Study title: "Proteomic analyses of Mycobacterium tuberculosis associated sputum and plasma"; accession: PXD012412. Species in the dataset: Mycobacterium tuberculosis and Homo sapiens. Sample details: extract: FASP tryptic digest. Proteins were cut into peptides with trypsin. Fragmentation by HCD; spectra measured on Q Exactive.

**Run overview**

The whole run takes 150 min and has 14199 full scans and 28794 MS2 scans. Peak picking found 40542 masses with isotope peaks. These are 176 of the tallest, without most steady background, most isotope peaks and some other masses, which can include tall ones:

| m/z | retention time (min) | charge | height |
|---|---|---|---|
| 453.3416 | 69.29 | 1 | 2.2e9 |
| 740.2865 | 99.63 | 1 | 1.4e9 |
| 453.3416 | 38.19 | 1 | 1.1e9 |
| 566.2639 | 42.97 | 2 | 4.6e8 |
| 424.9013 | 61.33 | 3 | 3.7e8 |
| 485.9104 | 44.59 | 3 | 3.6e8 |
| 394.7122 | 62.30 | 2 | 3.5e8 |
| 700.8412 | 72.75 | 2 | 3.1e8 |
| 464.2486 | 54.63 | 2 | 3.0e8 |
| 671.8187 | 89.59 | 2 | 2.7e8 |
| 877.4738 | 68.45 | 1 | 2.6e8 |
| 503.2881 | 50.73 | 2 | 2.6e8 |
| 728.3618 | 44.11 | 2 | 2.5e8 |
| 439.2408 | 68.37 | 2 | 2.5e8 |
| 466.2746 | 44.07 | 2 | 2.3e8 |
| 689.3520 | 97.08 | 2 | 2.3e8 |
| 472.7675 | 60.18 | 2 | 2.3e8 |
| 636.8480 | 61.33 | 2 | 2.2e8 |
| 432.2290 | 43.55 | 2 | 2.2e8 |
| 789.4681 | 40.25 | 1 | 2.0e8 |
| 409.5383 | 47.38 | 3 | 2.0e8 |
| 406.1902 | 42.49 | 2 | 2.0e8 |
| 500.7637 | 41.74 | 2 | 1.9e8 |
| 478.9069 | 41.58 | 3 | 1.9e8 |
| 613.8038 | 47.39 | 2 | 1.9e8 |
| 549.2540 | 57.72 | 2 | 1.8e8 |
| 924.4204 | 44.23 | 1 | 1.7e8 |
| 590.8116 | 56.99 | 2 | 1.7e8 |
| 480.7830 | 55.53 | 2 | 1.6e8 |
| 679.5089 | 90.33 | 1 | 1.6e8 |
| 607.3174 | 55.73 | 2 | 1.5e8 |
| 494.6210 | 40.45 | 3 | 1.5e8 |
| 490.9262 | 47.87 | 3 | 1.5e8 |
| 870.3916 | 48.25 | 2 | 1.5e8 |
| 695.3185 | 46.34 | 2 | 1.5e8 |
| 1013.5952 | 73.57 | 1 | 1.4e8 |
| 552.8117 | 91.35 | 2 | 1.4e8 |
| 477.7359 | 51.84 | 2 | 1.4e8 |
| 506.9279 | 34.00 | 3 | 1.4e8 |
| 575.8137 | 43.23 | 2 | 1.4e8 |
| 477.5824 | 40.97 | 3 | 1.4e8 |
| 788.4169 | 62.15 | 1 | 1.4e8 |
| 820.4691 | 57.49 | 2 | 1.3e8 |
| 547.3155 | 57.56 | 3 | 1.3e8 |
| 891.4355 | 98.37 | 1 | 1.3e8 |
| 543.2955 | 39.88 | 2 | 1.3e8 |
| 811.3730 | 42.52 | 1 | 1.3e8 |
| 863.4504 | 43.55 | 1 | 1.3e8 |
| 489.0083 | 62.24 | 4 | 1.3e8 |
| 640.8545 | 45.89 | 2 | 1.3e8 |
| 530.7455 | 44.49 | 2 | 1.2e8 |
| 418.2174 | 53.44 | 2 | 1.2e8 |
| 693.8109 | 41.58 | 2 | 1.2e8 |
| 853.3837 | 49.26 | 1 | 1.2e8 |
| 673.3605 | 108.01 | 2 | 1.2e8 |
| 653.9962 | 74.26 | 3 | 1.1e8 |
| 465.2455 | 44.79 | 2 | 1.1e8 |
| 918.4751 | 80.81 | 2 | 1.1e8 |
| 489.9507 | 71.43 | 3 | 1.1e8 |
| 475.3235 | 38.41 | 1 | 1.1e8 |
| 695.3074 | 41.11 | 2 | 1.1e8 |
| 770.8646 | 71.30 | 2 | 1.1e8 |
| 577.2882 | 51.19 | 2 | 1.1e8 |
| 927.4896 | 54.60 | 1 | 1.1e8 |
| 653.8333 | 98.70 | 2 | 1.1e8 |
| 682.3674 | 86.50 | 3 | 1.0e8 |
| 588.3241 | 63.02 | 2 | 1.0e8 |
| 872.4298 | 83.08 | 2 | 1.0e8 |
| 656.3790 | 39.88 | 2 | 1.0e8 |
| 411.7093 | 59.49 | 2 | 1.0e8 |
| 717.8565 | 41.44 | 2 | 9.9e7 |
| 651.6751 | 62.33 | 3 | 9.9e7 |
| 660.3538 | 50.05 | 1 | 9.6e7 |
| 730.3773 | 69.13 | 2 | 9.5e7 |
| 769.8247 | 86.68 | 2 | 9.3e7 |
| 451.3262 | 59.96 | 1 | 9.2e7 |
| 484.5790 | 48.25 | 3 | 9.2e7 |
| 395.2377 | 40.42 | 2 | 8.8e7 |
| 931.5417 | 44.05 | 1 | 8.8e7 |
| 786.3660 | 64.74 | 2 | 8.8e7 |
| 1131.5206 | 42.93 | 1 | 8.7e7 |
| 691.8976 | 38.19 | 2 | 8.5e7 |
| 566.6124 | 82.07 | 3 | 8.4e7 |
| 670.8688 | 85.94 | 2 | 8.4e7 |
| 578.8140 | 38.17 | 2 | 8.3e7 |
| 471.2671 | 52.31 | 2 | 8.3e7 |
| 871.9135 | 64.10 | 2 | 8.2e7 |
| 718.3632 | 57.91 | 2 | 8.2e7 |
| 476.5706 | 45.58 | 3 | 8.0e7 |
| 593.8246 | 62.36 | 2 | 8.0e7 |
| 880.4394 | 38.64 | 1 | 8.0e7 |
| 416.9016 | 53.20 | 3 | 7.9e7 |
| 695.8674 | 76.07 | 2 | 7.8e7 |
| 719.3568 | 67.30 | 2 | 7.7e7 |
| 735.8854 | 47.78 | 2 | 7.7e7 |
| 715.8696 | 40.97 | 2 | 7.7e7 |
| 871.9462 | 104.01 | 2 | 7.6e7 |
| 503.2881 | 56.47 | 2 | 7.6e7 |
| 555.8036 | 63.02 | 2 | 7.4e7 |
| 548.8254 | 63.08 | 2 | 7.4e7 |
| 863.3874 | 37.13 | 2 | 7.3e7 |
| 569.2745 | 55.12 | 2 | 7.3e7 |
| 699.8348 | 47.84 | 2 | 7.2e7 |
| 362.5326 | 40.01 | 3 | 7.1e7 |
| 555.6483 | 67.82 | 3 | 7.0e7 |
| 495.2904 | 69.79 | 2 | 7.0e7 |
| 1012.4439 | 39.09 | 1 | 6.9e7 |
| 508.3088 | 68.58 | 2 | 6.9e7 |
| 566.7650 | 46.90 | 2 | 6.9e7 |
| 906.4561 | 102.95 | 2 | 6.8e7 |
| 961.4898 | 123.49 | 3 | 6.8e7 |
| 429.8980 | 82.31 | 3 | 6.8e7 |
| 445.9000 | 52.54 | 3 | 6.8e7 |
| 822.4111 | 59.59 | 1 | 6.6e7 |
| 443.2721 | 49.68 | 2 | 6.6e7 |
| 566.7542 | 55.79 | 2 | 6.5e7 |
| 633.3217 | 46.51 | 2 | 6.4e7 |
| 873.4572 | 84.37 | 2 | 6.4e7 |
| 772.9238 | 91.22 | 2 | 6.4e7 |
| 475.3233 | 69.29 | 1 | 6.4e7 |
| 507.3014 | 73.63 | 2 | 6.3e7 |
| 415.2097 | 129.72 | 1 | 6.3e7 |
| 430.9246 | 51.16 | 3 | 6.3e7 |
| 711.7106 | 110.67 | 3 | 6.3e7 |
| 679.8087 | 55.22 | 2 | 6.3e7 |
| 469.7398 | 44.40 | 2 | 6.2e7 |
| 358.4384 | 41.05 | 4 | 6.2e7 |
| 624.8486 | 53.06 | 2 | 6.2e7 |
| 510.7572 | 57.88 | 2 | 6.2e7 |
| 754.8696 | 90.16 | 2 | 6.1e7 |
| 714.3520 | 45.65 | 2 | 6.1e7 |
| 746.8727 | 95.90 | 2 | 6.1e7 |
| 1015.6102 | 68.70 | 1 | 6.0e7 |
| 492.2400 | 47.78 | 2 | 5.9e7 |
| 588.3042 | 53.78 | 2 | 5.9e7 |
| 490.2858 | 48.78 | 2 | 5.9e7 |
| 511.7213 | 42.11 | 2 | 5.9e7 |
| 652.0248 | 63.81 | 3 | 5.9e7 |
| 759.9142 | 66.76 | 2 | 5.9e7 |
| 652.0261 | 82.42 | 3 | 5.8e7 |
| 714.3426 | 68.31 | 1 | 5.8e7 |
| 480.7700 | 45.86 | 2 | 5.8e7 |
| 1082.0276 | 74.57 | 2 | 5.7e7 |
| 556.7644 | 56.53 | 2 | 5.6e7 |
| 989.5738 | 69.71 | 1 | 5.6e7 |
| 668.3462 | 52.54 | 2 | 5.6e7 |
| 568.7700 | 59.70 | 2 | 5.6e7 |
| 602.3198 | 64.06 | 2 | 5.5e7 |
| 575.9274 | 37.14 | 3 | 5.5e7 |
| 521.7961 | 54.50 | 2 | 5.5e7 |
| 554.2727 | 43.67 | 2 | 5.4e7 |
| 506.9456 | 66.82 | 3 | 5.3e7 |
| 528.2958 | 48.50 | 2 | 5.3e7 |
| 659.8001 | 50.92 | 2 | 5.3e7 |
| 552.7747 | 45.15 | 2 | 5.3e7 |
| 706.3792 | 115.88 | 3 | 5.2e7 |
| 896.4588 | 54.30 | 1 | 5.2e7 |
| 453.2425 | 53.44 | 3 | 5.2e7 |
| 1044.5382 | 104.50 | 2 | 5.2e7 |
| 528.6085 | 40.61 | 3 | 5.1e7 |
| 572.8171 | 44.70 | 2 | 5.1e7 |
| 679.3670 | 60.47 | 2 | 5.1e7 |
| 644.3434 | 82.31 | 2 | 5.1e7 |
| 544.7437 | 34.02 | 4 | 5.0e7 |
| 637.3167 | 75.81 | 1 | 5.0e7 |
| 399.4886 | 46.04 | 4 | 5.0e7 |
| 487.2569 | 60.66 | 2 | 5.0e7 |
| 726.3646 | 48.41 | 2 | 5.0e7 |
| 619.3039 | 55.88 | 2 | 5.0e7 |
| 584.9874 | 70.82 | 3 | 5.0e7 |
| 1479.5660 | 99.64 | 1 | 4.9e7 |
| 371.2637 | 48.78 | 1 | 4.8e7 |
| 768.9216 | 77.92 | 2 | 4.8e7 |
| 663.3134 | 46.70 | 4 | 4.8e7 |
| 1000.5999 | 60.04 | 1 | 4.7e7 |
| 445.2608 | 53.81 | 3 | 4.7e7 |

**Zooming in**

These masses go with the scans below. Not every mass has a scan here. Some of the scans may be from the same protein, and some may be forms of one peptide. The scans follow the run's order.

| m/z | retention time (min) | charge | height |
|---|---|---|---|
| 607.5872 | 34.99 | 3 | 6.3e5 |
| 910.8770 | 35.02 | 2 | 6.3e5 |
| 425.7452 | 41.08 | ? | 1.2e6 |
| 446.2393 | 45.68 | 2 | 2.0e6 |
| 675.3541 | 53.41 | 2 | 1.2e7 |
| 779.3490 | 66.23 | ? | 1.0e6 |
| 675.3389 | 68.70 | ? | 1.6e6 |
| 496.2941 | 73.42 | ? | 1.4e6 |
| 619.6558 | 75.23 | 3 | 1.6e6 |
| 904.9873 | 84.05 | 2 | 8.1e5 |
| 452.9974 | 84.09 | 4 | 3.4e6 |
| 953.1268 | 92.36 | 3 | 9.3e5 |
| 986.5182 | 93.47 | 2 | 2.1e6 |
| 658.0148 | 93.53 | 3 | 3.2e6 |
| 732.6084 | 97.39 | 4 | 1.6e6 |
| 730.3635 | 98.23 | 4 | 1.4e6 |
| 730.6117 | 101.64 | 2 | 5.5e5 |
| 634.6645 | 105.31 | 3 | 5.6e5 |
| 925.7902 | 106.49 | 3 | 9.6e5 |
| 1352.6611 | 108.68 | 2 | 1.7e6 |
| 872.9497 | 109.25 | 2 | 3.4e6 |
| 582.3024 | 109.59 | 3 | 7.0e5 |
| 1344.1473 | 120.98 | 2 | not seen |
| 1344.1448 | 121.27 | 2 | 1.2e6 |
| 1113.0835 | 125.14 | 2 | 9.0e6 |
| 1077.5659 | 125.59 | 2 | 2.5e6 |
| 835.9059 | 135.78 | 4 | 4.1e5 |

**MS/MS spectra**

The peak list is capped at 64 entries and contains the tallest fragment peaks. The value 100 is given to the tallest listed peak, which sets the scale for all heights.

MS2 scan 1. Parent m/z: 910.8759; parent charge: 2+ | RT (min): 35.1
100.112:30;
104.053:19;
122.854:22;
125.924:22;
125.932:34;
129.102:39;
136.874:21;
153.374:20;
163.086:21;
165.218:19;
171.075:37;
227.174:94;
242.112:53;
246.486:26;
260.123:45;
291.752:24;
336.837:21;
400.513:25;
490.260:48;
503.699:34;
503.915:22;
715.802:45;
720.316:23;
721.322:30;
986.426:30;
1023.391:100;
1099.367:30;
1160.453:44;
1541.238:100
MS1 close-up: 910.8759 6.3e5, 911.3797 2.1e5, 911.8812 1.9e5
Peptide candidates:
#1 STAMAAQHGMDDDGTGQK: strong, 90%
Peak annotations:
104.05 → imm. M
129.10 → y1-H2O
171.08 → b2-H2O
242.11 → b3-H2O
260.12 → b3
490.26 → y5
503.70 → y10-NH3²⁺
715.80 → y14²⁺
720.32 → y7
986.43 → b10
1023.39 → y10
1160.45 → y11

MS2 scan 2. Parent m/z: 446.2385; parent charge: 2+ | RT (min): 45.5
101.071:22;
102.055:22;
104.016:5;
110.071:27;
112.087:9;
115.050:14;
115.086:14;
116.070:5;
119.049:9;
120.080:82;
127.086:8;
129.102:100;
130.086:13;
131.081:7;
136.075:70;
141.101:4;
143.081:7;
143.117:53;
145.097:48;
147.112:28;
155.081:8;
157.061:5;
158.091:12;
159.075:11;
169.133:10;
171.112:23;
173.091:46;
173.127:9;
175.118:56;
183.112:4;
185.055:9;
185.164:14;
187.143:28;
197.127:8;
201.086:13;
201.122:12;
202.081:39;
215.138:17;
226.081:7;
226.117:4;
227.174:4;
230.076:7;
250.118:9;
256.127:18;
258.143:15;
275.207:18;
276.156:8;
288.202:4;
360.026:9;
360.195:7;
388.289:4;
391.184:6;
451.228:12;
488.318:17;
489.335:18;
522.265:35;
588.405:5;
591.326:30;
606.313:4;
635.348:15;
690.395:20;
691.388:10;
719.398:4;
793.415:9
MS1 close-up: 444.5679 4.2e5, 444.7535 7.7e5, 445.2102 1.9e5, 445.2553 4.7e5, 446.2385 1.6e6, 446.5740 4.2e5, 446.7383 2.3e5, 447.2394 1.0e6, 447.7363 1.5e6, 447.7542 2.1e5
Peptide candidates:
#1 SNVCTLVR: very strong, 99%
Peak annotations:
112.09 → imm. R-NH3
158.09 → y1-NH3
175.12 → y1
185.06 → b2-NH3
202.08 → b2
488.32 → y4
591.33 → y5
690.40 → y6

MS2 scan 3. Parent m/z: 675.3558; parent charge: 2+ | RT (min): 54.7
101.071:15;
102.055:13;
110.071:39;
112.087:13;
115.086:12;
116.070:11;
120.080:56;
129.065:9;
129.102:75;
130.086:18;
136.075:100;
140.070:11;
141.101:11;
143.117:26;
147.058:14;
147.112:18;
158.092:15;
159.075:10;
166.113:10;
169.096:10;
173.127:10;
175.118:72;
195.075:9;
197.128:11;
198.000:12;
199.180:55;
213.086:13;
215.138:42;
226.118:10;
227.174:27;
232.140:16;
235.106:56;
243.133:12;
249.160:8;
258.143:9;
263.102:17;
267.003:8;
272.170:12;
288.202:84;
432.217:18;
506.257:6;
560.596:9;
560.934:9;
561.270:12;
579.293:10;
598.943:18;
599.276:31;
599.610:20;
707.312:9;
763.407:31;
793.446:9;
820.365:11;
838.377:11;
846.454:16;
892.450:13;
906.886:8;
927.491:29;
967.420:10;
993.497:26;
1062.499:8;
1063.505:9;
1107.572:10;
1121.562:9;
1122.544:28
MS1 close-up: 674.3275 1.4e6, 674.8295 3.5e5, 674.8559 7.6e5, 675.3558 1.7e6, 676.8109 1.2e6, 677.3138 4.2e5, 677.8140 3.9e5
Peptide candidates: no confident match

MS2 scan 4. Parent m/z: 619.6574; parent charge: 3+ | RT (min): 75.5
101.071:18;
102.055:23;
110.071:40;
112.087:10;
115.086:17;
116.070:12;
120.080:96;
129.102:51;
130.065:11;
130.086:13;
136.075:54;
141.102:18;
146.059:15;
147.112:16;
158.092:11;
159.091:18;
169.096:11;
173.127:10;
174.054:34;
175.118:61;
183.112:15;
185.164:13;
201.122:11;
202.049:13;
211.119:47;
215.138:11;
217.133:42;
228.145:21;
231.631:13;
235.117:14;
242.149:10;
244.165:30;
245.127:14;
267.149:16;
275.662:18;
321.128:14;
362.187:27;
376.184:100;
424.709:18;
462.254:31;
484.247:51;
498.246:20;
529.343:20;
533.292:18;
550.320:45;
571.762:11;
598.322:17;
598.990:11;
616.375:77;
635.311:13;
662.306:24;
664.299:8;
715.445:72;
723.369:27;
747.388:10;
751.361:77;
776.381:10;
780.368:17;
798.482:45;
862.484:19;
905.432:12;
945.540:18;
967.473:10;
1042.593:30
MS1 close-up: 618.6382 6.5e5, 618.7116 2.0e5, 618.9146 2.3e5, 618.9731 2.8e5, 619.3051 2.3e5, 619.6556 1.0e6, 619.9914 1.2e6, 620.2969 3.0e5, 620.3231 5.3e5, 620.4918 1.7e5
Peptide candidates:
#1 ARPHAW(diox)PFM(ox)VSLQLR: strong, 90%
Peak annotations:
101.07 → imm. Q
110.07 → imm. H
112.09 → imm. R-NH3
120.08 → imm. F
158.09 → y1-NH3
159.09 → imm. W
173.13 → internal SL-CO
175.12 → y1
183.11 → internal SL-H2O
201.12 → internal SL
211.12 → b2-NH3
217.13 → internal PF-CO
228.15 → b2
231.63 → b4²⁺
235.12 → internal PH
242.15 → internal LQ
245.13 → internal PF
267.15 → b5²⁺
376.18 → b6²⁺
424.71 → b7²⁺
462.25 → b4
498.25 → b8²⁺
529.34 → y4
533.29 → b5
571.76 → b9²⁺
598.32 → prec-CH4SO³⁺
616.38 → y5
715.45 → y6
723.37 → a6
751.36 → b6
776.38 → b13-H2O²⁺
798.48 → y7-CH4SO
862.48 → y7
1042.59 → y9-CH4SO

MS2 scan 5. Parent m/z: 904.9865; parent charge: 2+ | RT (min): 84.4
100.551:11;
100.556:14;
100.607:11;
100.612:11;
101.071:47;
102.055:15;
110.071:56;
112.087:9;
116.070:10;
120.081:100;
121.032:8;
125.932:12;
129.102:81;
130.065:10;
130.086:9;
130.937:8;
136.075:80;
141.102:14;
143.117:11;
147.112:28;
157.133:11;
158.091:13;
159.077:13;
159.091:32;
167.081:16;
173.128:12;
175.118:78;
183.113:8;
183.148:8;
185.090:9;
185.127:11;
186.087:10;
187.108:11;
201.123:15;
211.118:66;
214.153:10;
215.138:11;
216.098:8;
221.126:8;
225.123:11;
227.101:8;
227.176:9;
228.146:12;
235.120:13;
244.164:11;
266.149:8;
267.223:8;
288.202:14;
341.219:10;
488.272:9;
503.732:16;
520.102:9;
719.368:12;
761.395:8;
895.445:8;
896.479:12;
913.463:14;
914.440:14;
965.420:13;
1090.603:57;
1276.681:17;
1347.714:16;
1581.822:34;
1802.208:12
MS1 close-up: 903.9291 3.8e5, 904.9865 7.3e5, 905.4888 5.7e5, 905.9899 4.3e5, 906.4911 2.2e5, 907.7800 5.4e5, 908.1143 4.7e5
Peptide candidates:
#1 ARPHAWPFMVSLQLR: strong, 90%
Peak annotations:
101.07 → imm. Q
110.07 → imm. H
112.09 → imm. R-NH3
120.08 → imm. F
158.09 → y1-NH3
159.09 → imm. W
173.13 → internal SL-CO
175.12 → y1
183.11 → internal SL-H2O
187.11 → internal VS
201.12 → internal SL
211.12 → b2-NH3
228.15 → b2
235.12 → internal PH
288.20 → y2
488.27 → y8-H2O²⁺
719.37 → b6
761.40 → b13²⁺
896.48 → prec-NH3²⁺
1090.60 → y9
1276.68 → y10
1347.71 → y11
1581.82 → y13

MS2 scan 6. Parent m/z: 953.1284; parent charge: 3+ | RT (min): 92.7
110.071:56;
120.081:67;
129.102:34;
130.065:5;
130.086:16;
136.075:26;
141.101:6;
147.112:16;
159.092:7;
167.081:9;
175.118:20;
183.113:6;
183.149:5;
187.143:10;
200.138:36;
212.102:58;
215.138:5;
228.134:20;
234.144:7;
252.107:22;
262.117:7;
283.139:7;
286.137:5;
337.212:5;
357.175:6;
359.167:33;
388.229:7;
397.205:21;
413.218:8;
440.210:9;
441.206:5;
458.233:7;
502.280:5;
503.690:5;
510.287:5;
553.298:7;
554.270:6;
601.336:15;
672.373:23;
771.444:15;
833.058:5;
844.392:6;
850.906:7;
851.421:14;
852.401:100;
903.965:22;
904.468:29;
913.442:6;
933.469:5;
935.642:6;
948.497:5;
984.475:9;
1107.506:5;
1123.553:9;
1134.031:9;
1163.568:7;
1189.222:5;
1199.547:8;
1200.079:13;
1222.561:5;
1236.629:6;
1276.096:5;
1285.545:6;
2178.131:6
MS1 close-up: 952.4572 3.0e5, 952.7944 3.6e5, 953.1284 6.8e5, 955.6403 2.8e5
Peptide candidates:
#1 GGHFCGATLIAPNFVMSAAHCVANVNVR via the M+1 peak: moderate, 80%
Peak annotations:
110.07 → imm. H
120.08 → imm. F
175.12 → y1
252.11 → b3
283.14 → internal APN
359.17 → internal PNF
388.23 → y3
554.27 → b12-H2O²⁺
601.34 → y5
672.37 → y6
771.44 → y7
852.40 → b17²⁺
1222.56 → b13-NH3

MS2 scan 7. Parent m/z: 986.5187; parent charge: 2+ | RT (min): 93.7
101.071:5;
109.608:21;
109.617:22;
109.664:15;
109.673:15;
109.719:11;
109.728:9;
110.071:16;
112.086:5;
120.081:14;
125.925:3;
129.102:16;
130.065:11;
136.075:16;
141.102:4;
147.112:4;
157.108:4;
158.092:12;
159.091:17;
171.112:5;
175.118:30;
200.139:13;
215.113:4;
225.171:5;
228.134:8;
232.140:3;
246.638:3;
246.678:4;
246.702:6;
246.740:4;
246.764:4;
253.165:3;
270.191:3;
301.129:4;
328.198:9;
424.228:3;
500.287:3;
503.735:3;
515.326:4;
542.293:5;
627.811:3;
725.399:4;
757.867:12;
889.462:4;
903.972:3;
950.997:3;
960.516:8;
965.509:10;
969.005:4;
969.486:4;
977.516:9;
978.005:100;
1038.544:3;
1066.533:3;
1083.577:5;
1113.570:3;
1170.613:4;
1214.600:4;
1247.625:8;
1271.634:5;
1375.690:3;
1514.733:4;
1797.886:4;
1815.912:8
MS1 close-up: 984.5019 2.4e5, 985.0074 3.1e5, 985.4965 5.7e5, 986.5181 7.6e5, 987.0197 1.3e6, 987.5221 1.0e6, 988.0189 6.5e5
Peptide candidates:
#1 RLGNGVQC(pam)LAMGWGLLGR: moderate, 75%
Peak annotations:
101.07 → imm. Q
112.09 → imm. R-NH3
157.11 → y1-H2O
158.09 → y1-NH3
159.09 → imm. W
171.11 → internal LG
175.12 → y1
200.14 → internal VQ-CO
215.11 → y2-NH3
228.13 → internal VQ
232.14 → y2
253.17 → b2-NH3
270.19 → b2
301.13 → internal GWG
328.20 → y3-NH3
424.23 → b4-NH3
515.33 → y5
542.29 → b10²⁺
627.81 → b12-NH3²⁺
725.40 → b7
757.87 → b14²⁺
889.46 → y8
960.52 → y9
977.52 → prec-H2O²⁺
978.01 → prec-NH3²⁺
1066.53 → b10-NH3
1083.58 → b10
1214.60 → b11
1247.63 → y11
1271.63 → b12
1375.69 → y12
1514.73 → b14
1815.91 → y17

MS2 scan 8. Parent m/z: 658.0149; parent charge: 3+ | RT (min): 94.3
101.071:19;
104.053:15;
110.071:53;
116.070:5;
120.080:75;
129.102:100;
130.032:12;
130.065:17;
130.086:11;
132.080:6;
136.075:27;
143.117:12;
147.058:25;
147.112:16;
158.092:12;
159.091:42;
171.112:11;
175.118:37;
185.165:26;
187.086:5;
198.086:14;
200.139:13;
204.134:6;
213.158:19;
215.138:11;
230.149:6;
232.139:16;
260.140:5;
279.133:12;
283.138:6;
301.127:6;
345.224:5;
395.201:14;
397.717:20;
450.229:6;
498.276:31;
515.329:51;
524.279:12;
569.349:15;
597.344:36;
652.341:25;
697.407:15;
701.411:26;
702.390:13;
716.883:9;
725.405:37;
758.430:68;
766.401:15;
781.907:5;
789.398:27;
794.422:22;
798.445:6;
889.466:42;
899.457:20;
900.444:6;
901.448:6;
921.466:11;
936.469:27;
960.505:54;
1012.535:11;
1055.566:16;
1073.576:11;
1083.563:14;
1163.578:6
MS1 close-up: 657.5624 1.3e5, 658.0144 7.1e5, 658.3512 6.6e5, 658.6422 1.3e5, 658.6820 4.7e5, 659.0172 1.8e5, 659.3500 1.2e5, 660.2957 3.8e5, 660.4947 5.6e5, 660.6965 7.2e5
Peptide candidates:
#1 RLGNGVQC(pam)LAMGWGLLGR: strong, 90%
Peak annotations:
101.07 → imm. Q
104.05 → imm. M
143.12 → internal LG-CO
158.09 → y1-NH3
159.09 → imm. W
171.11 → internal LG
175.12 → y1
232.14 → y2
301.13 → internal GWG
345.22 → y3
450.23 → b8²⁺
498.28 → b5
515.33 → y5
569.35 → a6
597.34 → b6
652.34 → prec-NH3³⁺
697.41 → a7
701.41 → y6
725.41 → b7
758.43 → y7
766.40 → y14²⁺
889.47 → y8
899.46 → b8
960.51 → y9
1012.54 → b9
1073.58 → y10
1083.56 → b10

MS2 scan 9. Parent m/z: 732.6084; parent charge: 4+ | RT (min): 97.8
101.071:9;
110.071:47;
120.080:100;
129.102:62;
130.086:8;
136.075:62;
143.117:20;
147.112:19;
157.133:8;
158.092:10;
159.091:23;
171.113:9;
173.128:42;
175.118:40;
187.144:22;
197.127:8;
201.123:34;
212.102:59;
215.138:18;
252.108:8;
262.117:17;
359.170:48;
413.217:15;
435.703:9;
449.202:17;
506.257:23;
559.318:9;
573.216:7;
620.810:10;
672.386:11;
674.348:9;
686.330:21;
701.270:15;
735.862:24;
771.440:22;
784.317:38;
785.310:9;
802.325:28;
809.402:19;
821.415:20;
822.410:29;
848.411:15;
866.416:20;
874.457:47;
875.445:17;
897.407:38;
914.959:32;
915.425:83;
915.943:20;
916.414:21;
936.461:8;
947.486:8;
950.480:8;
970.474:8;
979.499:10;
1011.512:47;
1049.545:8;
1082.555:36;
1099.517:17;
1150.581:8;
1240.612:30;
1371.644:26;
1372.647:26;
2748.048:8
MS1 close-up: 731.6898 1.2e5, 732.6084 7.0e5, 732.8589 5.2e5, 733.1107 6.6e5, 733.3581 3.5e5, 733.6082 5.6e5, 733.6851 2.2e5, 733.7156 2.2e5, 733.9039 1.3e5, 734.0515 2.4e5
Peptide candidates:
#1 GGHFC(pam)GATLIAPNFVMSAAHCVANVNVR: moderate, 70%
Peak annotations:
110.07 → imm. H
120.08 → imm. F
143.12 → internal VA-CO
158.09 → y1-NH3
171.11 → internal VA
175.12 → y1
187.14 → internal TL-CO
197.13 → internal TL-H2O
212.10 → internal PN
215.14 → internal TL
252.11 → b3
262.12 → internal NF
359.17 → internal PNF
449.20 → b9-H2O²⁺
506.26 → y9²⁺
573.22 → b5
620.81 → y12²⁺
672.39 → y6
686.33 → y13²⁺
701.27 → b7
735.86 → y14²⁺
771.44 → y7
784.32 → b8-H2O
802.33 → b8
809.40 → y15²⁺
866.42 → y16²⁺
874.46 → y8
897.41 → b9-H2O
914.96 → y17²⁺
915.43 → b9
950.48 → y18²⁺
1011.51 → y9
1082.56 → y10
1099.52 → b11
1240.61 → y12
1371.64 → y13
1372.65 → y13 isotope

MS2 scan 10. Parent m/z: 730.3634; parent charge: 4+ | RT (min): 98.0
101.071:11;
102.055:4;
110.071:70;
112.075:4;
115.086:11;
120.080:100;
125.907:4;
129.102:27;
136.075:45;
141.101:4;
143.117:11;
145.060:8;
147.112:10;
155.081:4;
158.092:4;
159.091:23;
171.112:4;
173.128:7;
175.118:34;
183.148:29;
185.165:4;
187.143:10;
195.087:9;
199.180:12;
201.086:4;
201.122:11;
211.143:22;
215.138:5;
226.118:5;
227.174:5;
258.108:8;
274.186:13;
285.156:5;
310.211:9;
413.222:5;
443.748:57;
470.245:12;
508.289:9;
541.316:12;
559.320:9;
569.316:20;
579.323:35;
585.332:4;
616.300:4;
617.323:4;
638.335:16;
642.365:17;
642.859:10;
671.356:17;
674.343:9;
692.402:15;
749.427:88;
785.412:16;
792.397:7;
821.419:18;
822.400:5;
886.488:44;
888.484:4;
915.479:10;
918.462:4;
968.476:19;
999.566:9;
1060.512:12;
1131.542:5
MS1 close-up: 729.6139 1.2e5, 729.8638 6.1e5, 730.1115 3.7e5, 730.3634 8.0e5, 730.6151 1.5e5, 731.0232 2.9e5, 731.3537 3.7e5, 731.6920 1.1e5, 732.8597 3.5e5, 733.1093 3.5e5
Peptide candidates:
#1 GRQAGVCFGDSGSPLVCN(deam)GLIHGIASFVR: strong, 85%
Peak annotations:
101.07 → imm. Q
110.07 → imm. H
120.08 → imm. F
143.12 → internal GL-CO
145.06 → internal SG
158.09 → y1-NH3
171.11 → internal GL
175.12 → y1
183.15 → internal PL-CO
195.09 → internal HG
199.18 → internal LI-CO
211.14 → internal PL
227.17 → internal LI
274.19 → y2
285.16 → b6²⁺
310.21 → internal PLV
413.22 → b4
443.75 → y8²⁺
470.25 → b5
508.29 → y4
541.32 → a6
569.32 → b6
579.32 → y5
585.33 → y11²⁺
642.86 → y12²⁺
692.40 → y6
749.43 → y7
886.49 → y8
999.57 → y9

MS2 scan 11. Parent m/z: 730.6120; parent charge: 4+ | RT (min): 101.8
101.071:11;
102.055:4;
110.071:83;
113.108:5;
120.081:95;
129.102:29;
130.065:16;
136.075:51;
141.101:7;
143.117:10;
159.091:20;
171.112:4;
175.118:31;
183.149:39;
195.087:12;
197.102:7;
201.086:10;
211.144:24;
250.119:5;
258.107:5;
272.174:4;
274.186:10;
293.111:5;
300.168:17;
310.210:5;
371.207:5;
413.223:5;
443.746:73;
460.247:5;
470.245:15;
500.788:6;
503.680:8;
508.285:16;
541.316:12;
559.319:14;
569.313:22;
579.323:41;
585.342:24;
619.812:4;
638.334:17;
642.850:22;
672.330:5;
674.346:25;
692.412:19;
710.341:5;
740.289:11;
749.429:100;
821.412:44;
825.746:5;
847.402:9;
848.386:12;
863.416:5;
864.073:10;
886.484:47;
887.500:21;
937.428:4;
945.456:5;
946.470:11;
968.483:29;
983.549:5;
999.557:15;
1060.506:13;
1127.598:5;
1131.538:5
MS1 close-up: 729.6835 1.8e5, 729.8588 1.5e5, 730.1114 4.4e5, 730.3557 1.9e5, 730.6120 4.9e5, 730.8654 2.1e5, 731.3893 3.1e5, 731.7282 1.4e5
Peptide candidates:
#1 GRQAGVCFGDSGSPLVCN(deam)GLIHGIASFVR via the M+1 peak: strong, 90%
Peak annotations:
101.07 → imm. Q
110.07 → imm. H
120.08 → imm. F
143.12 → internal GL-CO
171.11 → internal GL
175.12 → y1
183.15 → internal PL-CO
195.09 → internal HG
197.10 → b2-NH3
211.14 → internal PL
274.19 → y2
310.21 → internal PLV
413.22 → b4
443.75 → y8²⁺
470.25 → b5
508.29 → y4
541.32 → a6
569.31 → b6
579.32 → y5
585.34 → y11²⁺
642.85 → y12²⁺
692.41 → y6
749.43 → y7
886.48 → y8

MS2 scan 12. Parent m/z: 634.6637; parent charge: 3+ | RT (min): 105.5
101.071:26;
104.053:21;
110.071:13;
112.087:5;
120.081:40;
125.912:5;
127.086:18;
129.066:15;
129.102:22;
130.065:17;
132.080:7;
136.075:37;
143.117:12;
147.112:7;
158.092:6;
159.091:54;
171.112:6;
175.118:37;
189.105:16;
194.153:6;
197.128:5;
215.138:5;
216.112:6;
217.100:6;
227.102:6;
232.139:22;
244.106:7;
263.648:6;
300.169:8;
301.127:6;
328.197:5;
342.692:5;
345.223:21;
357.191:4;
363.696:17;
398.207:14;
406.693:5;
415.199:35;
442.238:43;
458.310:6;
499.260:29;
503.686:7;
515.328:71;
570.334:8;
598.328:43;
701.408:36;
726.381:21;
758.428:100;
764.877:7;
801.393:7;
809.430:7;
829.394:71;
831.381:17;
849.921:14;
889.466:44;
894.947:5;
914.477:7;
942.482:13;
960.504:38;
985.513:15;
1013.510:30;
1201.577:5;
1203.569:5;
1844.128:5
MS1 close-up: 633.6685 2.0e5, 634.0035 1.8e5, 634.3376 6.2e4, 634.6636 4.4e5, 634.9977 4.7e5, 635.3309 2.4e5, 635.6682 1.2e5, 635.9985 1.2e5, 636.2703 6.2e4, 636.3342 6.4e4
Compared with scan 8, the neutral mass is about 70.05 Da lighter. The peaks in common include scan 8's y1, y2, y3, y5, y6, y7, y8 and y9. Moved by the same mass, divided by the ion's charge: scan 8's b8 to 829.39, b8²⁺ to 415.20, b9 to 942.48, b10 to 1013.51.
Peptide candidates:
#1 RLGN(deam)GVQCLAMGWGLLGR: strong, 90%
Peak annotations:
101.07 → imm. Q
104.05 → imm. M
112.09 → imm. R-NH3
127.09 → b2-NH3²⁺
143.12 → internal LG-CO
158.09 → y1-NH3
159.09 → imm. W
171.11 → internal LG
175.12 → y1
189.11 → internal CL-CO
216.11 → internal GW-CO
217.10 → internal CL
232.14 → y2
244.11 → internal GW
301.13 → internal GWG
328.20 → y3-NH3
342.69 → y6-NH3²⁺
345.22 → y3
357.19 → internal WGL
363.70 → b7²⁺
415.20 → b8²⁺
442.24 → b4
458.31 → y4
499.26 → b5
515.33 → y5
570.33 → a6
598.33 → b6
701.41 → y6
726.38 → b7
758.43 → y7
829.39 → b8
889.47 → y8
914.48 → a9
942.48 → b9
960.50 → y9
985.51 → a10
1013.51 → b10
1201.58 → b12

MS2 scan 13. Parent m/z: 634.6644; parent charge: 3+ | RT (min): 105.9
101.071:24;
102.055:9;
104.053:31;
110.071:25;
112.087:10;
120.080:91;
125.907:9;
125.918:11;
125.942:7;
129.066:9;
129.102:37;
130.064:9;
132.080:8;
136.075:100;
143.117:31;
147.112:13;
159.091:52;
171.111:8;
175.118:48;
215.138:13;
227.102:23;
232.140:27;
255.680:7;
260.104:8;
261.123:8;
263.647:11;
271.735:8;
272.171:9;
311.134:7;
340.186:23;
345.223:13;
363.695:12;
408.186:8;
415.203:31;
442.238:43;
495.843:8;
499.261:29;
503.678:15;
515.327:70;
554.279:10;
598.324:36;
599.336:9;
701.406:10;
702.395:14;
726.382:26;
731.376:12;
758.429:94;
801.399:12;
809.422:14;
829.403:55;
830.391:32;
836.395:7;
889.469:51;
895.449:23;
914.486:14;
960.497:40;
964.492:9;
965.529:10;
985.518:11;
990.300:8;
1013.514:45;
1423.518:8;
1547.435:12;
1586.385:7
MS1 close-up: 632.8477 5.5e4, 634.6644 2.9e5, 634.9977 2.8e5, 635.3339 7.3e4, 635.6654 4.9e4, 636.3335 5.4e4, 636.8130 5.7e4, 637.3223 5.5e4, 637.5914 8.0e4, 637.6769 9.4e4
Same precursor as scan 12 and at about the same time. The peaks in common include scan 12's y1, y2, y3, y5, y6, y7, y8 and y9.
Peptide candidates:
#1 RLGN(deam)GVQCLAMGWGLLGR: strong, 95%
Peak annotations:
101.07 → imm. Q
104.05 → imm. M
112.09 → imm. R-NH3
143.12 → internal LG-CO
159.09 → imm. W
171.11 → internal LG
175.12 → y1
232.14 → y2
260.10 → internal AMG
345.22 → y3
363.70 → b7²⁺
415.20 → b8²⁺
442.24 → b4
499.26 → b5
515.33 → y5
598.32 → b6
701.41 → y6
726.38 → b7
758.43 → y7
801.40 → a8
829.40 → b8
889.47 → y8
960.50 → y9
985.52 → a10
1013.51 → b10

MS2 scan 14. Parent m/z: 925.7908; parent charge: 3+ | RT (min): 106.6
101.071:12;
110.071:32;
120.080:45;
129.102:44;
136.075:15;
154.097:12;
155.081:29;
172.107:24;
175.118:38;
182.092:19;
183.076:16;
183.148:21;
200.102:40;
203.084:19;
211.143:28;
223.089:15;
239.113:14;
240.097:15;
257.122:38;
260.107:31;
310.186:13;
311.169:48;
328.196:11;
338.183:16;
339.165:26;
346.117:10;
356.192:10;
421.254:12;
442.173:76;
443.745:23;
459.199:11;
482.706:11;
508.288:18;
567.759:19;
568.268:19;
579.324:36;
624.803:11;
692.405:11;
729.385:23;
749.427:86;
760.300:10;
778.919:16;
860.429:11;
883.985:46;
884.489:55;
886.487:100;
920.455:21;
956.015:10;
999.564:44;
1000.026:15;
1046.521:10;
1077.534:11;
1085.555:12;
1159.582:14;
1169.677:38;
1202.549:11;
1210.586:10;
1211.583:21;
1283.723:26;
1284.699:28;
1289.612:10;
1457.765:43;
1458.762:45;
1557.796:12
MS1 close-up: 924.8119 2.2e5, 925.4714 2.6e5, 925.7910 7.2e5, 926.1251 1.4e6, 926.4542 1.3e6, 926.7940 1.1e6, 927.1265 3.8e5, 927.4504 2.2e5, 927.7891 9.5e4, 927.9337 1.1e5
Compared with scan 10, the neutral mass is about 143.07 Da lighter. Shared peaks include scan 10's y1, y4, y5, y6, y7, y8, y8²⁺ and y9.
Peptide candidates:
#1 QAGVCFGDSGSPLVC(pam)NGLIHGIASFVR: strong, 90%
Peak annotations:
101.07 → a1
110.07 → imm. H
120.08 → imm. F
172.11 → a2
175.12 → y1
182.09 → b2-H2O
183.08 → b2-NH3
183.15 → internal PL-CO
200.10 → b2
203.08 → internal VC
211.14 → internal PL
239.11 → b3-H2O
240.10 → b3-NH3
257.12 → b3
260.11 → internal GVC
328.20 → a4
338.18 → b4-H2O
339.17 → b4-NH3
346.12 → internal C(pam)NG
356.19 → b4
421.25 → y3
442.17 → b5-NH3
443.75 → y8²⁺
459.20 → b5
508.29 → y4
579.32 → y5
692.41 → y6
729.39 → y13²⁺
749.43 → y7
760.30 → b8-H2O
778.92 → y14²⁺
883.99 → y16²⁺
884.49 → y16²⁺ isotope
886.49 → y8
956.02 → y18²⁺
999.56 → y9
1085.56 → y21²⁺
1169.68 → y11
1210.59 → y23²⁺
1283.72 → y12
1457.77 → y13
1458.76 → y13 isotope

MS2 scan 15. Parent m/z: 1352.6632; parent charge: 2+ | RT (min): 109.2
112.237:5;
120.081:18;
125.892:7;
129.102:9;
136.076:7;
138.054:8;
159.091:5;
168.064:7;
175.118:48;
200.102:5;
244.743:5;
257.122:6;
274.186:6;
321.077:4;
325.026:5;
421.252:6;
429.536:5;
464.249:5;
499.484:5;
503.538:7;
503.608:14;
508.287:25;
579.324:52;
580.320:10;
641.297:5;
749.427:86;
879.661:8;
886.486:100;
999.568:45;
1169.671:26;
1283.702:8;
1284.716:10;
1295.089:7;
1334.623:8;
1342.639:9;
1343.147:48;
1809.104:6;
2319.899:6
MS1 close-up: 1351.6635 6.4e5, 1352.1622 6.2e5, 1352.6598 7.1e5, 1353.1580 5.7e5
Against scan 14, this peptide measures about 71.04 Da lighter. The peaks in common include that scan's y3, y4, y5, y7, y8, y9, y11 and y12.
Peptide candidates:
#1 QAGVCFGDSGSPLVCNGLIHGIASFVR: strong, 90%
Peak annotations:
120.08 → imm. F
175.12 → y1
200.10 → b2
257.12 → b3
274.19 → y2
421.25 → y3
508.29 → y4
579.32 → y5
749.43 → y7
886.49 → y8
999.57 → y9
1169.67 → y11
1283.70 → y12
1284.72 → y12 isotope

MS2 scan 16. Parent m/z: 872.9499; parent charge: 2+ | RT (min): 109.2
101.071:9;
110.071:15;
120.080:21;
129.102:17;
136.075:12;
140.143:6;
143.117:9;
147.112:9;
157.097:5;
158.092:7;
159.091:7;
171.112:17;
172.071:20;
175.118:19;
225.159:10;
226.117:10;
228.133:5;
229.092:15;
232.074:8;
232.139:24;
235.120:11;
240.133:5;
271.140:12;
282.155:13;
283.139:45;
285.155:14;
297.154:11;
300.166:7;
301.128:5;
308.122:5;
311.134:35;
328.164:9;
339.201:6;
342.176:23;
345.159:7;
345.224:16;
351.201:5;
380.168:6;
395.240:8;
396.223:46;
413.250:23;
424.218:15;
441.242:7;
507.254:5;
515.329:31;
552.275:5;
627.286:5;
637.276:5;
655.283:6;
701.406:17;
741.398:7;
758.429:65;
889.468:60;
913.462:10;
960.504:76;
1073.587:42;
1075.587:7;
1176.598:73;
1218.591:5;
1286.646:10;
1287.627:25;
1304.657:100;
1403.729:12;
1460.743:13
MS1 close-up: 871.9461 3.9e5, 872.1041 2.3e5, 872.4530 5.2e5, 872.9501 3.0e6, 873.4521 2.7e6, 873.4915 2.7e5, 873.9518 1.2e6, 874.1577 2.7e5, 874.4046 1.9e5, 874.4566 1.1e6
Compared with scan 12, this peptide measures about 157.08 Da lighter. The peaks in common include that scan's y1, y2, y3, y5, y6, y7, y8 and y9. Moved by the same mass: that scan's b4 to 285.16 (b3 here), b5 to 342.18 (b4 here), b6 to 441.24 (b5 here).
Peptide candidates:
#1 LGNGVQCLAMGWGLLGR: very strong, 99%
Peak annotations:
101.07 → imm. Q
129.10 → internal GV-CO
143.12 → a2
157.10 → internal GV
158.09 → y1-NH3
159.09 → imm. W
171.11 → b2
172.07 → internal GN
175.12 → y1
228.13 → internal VQ
229.09 → internal GNG
232.07 → internal QC
232.14 → y2
271.14 → internal NGV
285.16 → b3
301.13 → internal GWG
342.18 → b4
345.16 → internal QCL
345.22 → y3
413.25 → a5
424.22 → b5-NH3
441.24 → b5
515.33 → y5
552.28 → b6-NH3
655.28 → b7-NH3
701.41 → y6
741.40 → y7-NH3
758.43 → y7
889.47 → y8
960.50 → y9
1073.59 → y10
1176.60 → y11
1287.63 → y12-NH3
1304.66 → y12
1403.73 → y13
1460.74 → y14

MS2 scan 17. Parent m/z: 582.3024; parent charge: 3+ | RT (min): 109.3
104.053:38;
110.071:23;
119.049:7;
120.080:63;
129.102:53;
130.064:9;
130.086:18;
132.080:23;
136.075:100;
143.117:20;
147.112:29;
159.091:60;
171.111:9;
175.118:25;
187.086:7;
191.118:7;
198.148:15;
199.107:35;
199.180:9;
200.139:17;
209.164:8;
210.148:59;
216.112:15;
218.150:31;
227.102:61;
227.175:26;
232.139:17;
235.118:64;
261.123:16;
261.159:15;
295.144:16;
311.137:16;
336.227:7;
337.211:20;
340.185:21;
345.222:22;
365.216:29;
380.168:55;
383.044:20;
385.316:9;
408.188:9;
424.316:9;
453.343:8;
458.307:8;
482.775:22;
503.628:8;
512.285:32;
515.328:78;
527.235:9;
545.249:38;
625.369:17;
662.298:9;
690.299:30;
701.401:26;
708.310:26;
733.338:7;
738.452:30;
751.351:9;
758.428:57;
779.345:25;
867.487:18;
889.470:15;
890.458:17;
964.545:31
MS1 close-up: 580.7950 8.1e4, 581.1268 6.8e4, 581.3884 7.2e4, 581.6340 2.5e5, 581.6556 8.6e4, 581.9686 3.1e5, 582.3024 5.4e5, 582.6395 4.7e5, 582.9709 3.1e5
The same neutral mass as scan 16, in a different charge state and at about the same time. Shared peaks include that scan's b2, y1, y2, y3, y5, y6, y7 and y8.
Peptide candidates:
#1 LGNGVQCLAMGWGLLGR: very strong, 99%
Peak annotations:
104.05 → imm. M
143.12 → a2
159.09 → imm. W
171.11 → b2
175.12 → y1
232.14 → y2
345.22 → y3
458.31 → y4
515.33 → y5
701.40 → y6
758.43 → y7
889.47 → y8

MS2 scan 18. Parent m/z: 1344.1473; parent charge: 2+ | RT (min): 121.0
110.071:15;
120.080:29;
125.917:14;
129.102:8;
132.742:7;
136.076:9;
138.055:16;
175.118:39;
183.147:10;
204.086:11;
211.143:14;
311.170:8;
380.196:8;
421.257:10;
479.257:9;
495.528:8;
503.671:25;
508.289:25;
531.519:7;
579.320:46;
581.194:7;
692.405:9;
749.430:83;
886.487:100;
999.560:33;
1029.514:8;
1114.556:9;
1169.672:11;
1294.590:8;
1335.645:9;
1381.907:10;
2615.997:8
Compared with scan 15, the neutral mass is about 17.03 Da lighter. The peaks in common include scan 15's y1, y3, y4, y5, y7, y8, y9 and y11.
Peptide candidates:
#1 (pyro)-QAGVCFGDSGSPLVCNGLIHGIASFVR: strong, 90%
Peak annotations:
110.07 → imm. H
120.08 → imm. F
175.12 → y1
183.15 → internal PL-CO
211.14 → internal PL
421.26 → y3
508.29 → y4
579.32 → y5
692.41 → y6
749.43 → y7
886.49 → y8
999.56 → y9
1114.56 → y22-H2O²⁺
1169.67 → y11
1335.65 → prec-NH3²⁺

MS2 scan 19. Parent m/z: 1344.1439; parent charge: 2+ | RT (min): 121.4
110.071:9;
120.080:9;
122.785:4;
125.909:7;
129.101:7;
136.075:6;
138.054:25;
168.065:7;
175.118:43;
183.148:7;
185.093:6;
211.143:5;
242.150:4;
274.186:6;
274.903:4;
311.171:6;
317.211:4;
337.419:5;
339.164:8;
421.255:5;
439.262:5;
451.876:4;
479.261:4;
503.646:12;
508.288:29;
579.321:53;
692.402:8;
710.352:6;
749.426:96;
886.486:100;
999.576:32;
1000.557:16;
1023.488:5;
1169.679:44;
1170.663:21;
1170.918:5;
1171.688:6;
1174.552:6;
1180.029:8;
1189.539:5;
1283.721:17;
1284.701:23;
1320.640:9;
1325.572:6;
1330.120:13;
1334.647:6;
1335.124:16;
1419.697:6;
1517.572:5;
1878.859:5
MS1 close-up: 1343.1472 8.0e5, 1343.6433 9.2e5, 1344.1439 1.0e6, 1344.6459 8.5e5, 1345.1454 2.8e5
Same precursor as scan 18 and at about the same time. The peaks in common include scan 18's y3, y4, y5, y6, y7, y8, y9 and y11.
Peptide candidates:
#1 (pyro)-QAGVCFGDSGSPLVCNGLIHGIASFVR: strong, 90%
Peak annotations:
110.07 → imm. H
120.08 → imm. F
175.12 → y1
183.15 → internal PL-CO
185.09 → internal SP
211.14 → internal PL
242.15 → internal GIA
274.19 → y2
311.17 → a4
339.16 → b4
421.26 → y3
508.29 → y4
579.32 → y5
692.40 → y6
749.43 → y7
886.49 → y8
999.58 → y9
1169.68 → y11
1283.72 → y12

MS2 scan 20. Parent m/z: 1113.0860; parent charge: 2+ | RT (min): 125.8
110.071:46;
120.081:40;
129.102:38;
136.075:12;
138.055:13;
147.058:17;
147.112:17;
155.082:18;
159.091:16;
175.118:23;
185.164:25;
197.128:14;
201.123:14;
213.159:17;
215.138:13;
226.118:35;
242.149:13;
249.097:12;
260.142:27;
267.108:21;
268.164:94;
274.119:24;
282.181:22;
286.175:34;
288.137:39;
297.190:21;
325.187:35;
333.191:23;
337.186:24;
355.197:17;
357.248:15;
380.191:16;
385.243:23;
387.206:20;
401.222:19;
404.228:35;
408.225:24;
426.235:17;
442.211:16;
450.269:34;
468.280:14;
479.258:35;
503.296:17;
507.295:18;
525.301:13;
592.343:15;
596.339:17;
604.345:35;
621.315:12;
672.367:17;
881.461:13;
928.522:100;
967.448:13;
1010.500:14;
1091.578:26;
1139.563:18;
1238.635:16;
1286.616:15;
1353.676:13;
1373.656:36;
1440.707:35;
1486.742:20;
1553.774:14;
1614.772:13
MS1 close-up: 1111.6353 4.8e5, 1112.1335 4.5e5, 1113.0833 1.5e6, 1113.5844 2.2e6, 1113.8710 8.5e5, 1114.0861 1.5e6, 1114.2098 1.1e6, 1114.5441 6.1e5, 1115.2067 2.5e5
Peptide candidates:
#1 ATLVC(pam)LISDFYPGAVTVAWK: moderate, 75%
Peak annotations:
120.08 → imm. F
129.10 → y1-H2O
136.08 → imm. Y
147.11 → y1
155.08 → b2-H2O
159.09 → imm. W
226.12 → internal PGA
268.16 → b3-H2O
286.18 → b3
325.19 → internal PGAV
333.19 → y2
357.25 → a4
385.24 → b4
387.21 → y3-NH3
401.22 → internal C(pam)LI
404.23 → y3
426.24 → internal PGAVT
503.30 → y4
525.30 → internal PGAVTV
604.35 → y5
672.37 → b6
928.52 → y9
1091.58 → y10
1238.64 → y11
1353.68 → y12
1440.71 → y13
1553.77 → y14

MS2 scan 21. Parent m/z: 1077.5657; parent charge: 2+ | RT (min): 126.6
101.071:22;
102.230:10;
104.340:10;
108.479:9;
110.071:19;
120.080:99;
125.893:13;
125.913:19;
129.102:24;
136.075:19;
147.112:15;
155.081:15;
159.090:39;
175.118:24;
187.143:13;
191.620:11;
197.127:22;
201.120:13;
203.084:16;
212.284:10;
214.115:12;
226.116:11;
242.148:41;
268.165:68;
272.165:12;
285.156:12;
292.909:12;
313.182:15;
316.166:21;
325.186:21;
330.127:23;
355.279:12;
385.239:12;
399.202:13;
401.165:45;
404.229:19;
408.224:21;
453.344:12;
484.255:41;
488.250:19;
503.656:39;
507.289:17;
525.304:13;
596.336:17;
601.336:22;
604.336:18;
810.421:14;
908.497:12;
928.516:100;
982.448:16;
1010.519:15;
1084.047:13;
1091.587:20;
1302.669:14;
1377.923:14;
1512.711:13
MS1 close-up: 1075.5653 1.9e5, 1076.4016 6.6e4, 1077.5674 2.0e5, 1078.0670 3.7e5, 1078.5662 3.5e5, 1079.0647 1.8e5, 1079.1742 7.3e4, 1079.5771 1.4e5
Peptide candidates:
#1 ATLVCLISDFYPGAVTVAWK: strong, 90%
Peak annotations:
120.08 → imm. F
129.10 → y1-H2O
136.08 → imm. Y
147.11 → y1
155.08 → b2-H2O
159.09 → imm. W
226.12 → internal PGA
268.17 → b3-H2O
316.17 → y2-NH3
325.19 → internal PGAV
385.24 → b4
404.23 → y3
488.25 → b5
525.30 → internal PGAVTV
601.34 → b6
604.34 → y5
928.52 → y9
1091.59 → y10

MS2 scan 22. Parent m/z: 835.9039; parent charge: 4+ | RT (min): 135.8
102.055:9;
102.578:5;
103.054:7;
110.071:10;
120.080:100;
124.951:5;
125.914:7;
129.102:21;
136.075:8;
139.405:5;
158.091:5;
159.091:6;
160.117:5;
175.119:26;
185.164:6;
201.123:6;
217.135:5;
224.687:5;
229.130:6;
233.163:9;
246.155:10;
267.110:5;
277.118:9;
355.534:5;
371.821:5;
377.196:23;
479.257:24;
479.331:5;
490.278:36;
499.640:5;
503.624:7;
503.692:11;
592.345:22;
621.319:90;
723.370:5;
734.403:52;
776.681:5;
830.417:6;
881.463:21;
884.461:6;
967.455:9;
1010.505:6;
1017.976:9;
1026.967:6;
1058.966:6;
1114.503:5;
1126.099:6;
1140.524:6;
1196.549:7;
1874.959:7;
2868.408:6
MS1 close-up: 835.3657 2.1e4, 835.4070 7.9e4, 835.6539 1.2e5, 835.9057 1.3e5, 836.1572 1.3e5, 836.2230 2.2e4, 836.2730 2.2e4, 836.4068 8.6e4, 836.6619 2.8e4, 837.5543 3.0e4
Peptide candidates: unidentified
Some peaks fit a peptide that may have been co-isolated: VIEHIMEDLDTNADKQLSFEEFIMLMAR, 4+, precursor 835.41. Ions: y1 175.12, y2 246.16, y3 377.20, b4 479.26, y4 490.28, b5 592.35, y5 621.32, y6 734.40, b8 967.46

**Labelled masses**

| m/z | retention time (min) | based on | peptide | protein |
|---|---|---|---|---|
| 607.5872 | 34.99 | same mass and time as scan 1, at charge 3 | STAMAAQHGMDDDGTGQK | GSN |
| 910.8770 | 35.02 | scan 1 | STAMAAQHGMDDDGTGQK | GSN |
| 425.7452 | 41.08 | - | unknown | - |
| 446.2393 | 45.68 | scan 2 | SNVCTLVR | ELANE |
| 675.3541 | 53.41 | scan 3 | unknown | - |
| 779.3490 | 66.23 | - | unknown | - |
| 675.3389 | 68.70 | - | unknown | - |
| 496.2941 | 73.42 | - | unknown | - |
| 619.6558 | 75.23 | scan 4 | ARPHAW(diox)PFM(ox)VSLQLR | ELANE |
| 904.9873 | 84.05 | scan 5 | ARPHAWPFMVSLQLR | ELANE |
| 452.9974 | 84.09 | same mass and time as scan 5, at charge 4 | ARPHAWPFMVSLQLR | ELANE |
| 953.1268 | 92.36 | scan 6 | GGHFCGATLIAPNFVMSAAHCVANVNVR via the M+1 peak (uncertain) | ELANE, if the peptide is right |
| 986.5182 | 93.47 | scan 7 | RLGNGVQC(pam)LAMGWGLLGR (uncertain) | ELANE, if the peptide is right |
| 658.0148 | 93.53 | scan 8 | RLGNGVQC(pam)LAMGWGLLGR | ELANE |
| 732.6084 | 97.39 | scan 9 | GGHFC(pam)GATLIAPNFVMSAAHCVANVNVR (uncertain) | ELANE, if the peptide is right |
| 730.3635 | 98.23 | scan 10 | GRQAGVCFGDSGSPLVCN(deam)GLIHGIASFVR | ELANE |
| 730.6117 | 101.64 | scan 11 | GRQAGVCFGDSGSPLVCN(deam)GLIHGIASFVR via the M+1 peak | ELANE |
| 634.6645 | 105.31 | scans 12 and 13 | RLGN(deam)GVQCLAMGWGLLGR | ELANE |
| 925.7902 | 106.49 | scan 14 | QAGVCFGDSGSPLVC(pam)NGLIHGIASFVR | ELANE |
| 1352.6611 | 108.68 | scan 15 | QAGVCFGDSGSPLVCNGLIHGIASFVR | ELANE |
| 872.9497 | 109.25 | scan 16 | LGNGVQCLAMGWGLLGR | ELANE |
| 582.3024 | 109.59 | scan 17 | LGNGVQCLAMGWGLLGR | ELANE |
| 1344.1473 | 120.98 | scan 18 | (pyro)-QAGVCFGDSGSPLVCNGLIHGIASFVR | ELANE |
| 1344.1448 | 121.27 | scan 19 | (pyro)-QAGVCFGDSGSPLVCNGLIHGIASFVR | ELANE |
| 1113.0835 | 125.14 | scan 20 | ATLVC(pam)LISDFYPGAVTVAWK (uncertain) | IGLC2 (or a close relative), if the peptide is right |
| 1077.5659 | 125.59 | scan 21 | ATLVCLISDFYPGAVTVAWK | IGLC2 (or a close relative) |
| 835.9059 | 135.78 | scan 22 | unknown | - |

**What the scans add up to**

- Scans 2, 4, 5, 8, 10, 11, 12, 13, 14, 15, 16, 17, 18 and 19: 6 peptides of Neutrophil elastase (ELANE, P08246). These scans cover residues 36-50, 144-161 and 184-220 of its 267 residues. Scans 6, 7 and 9 may belong here too.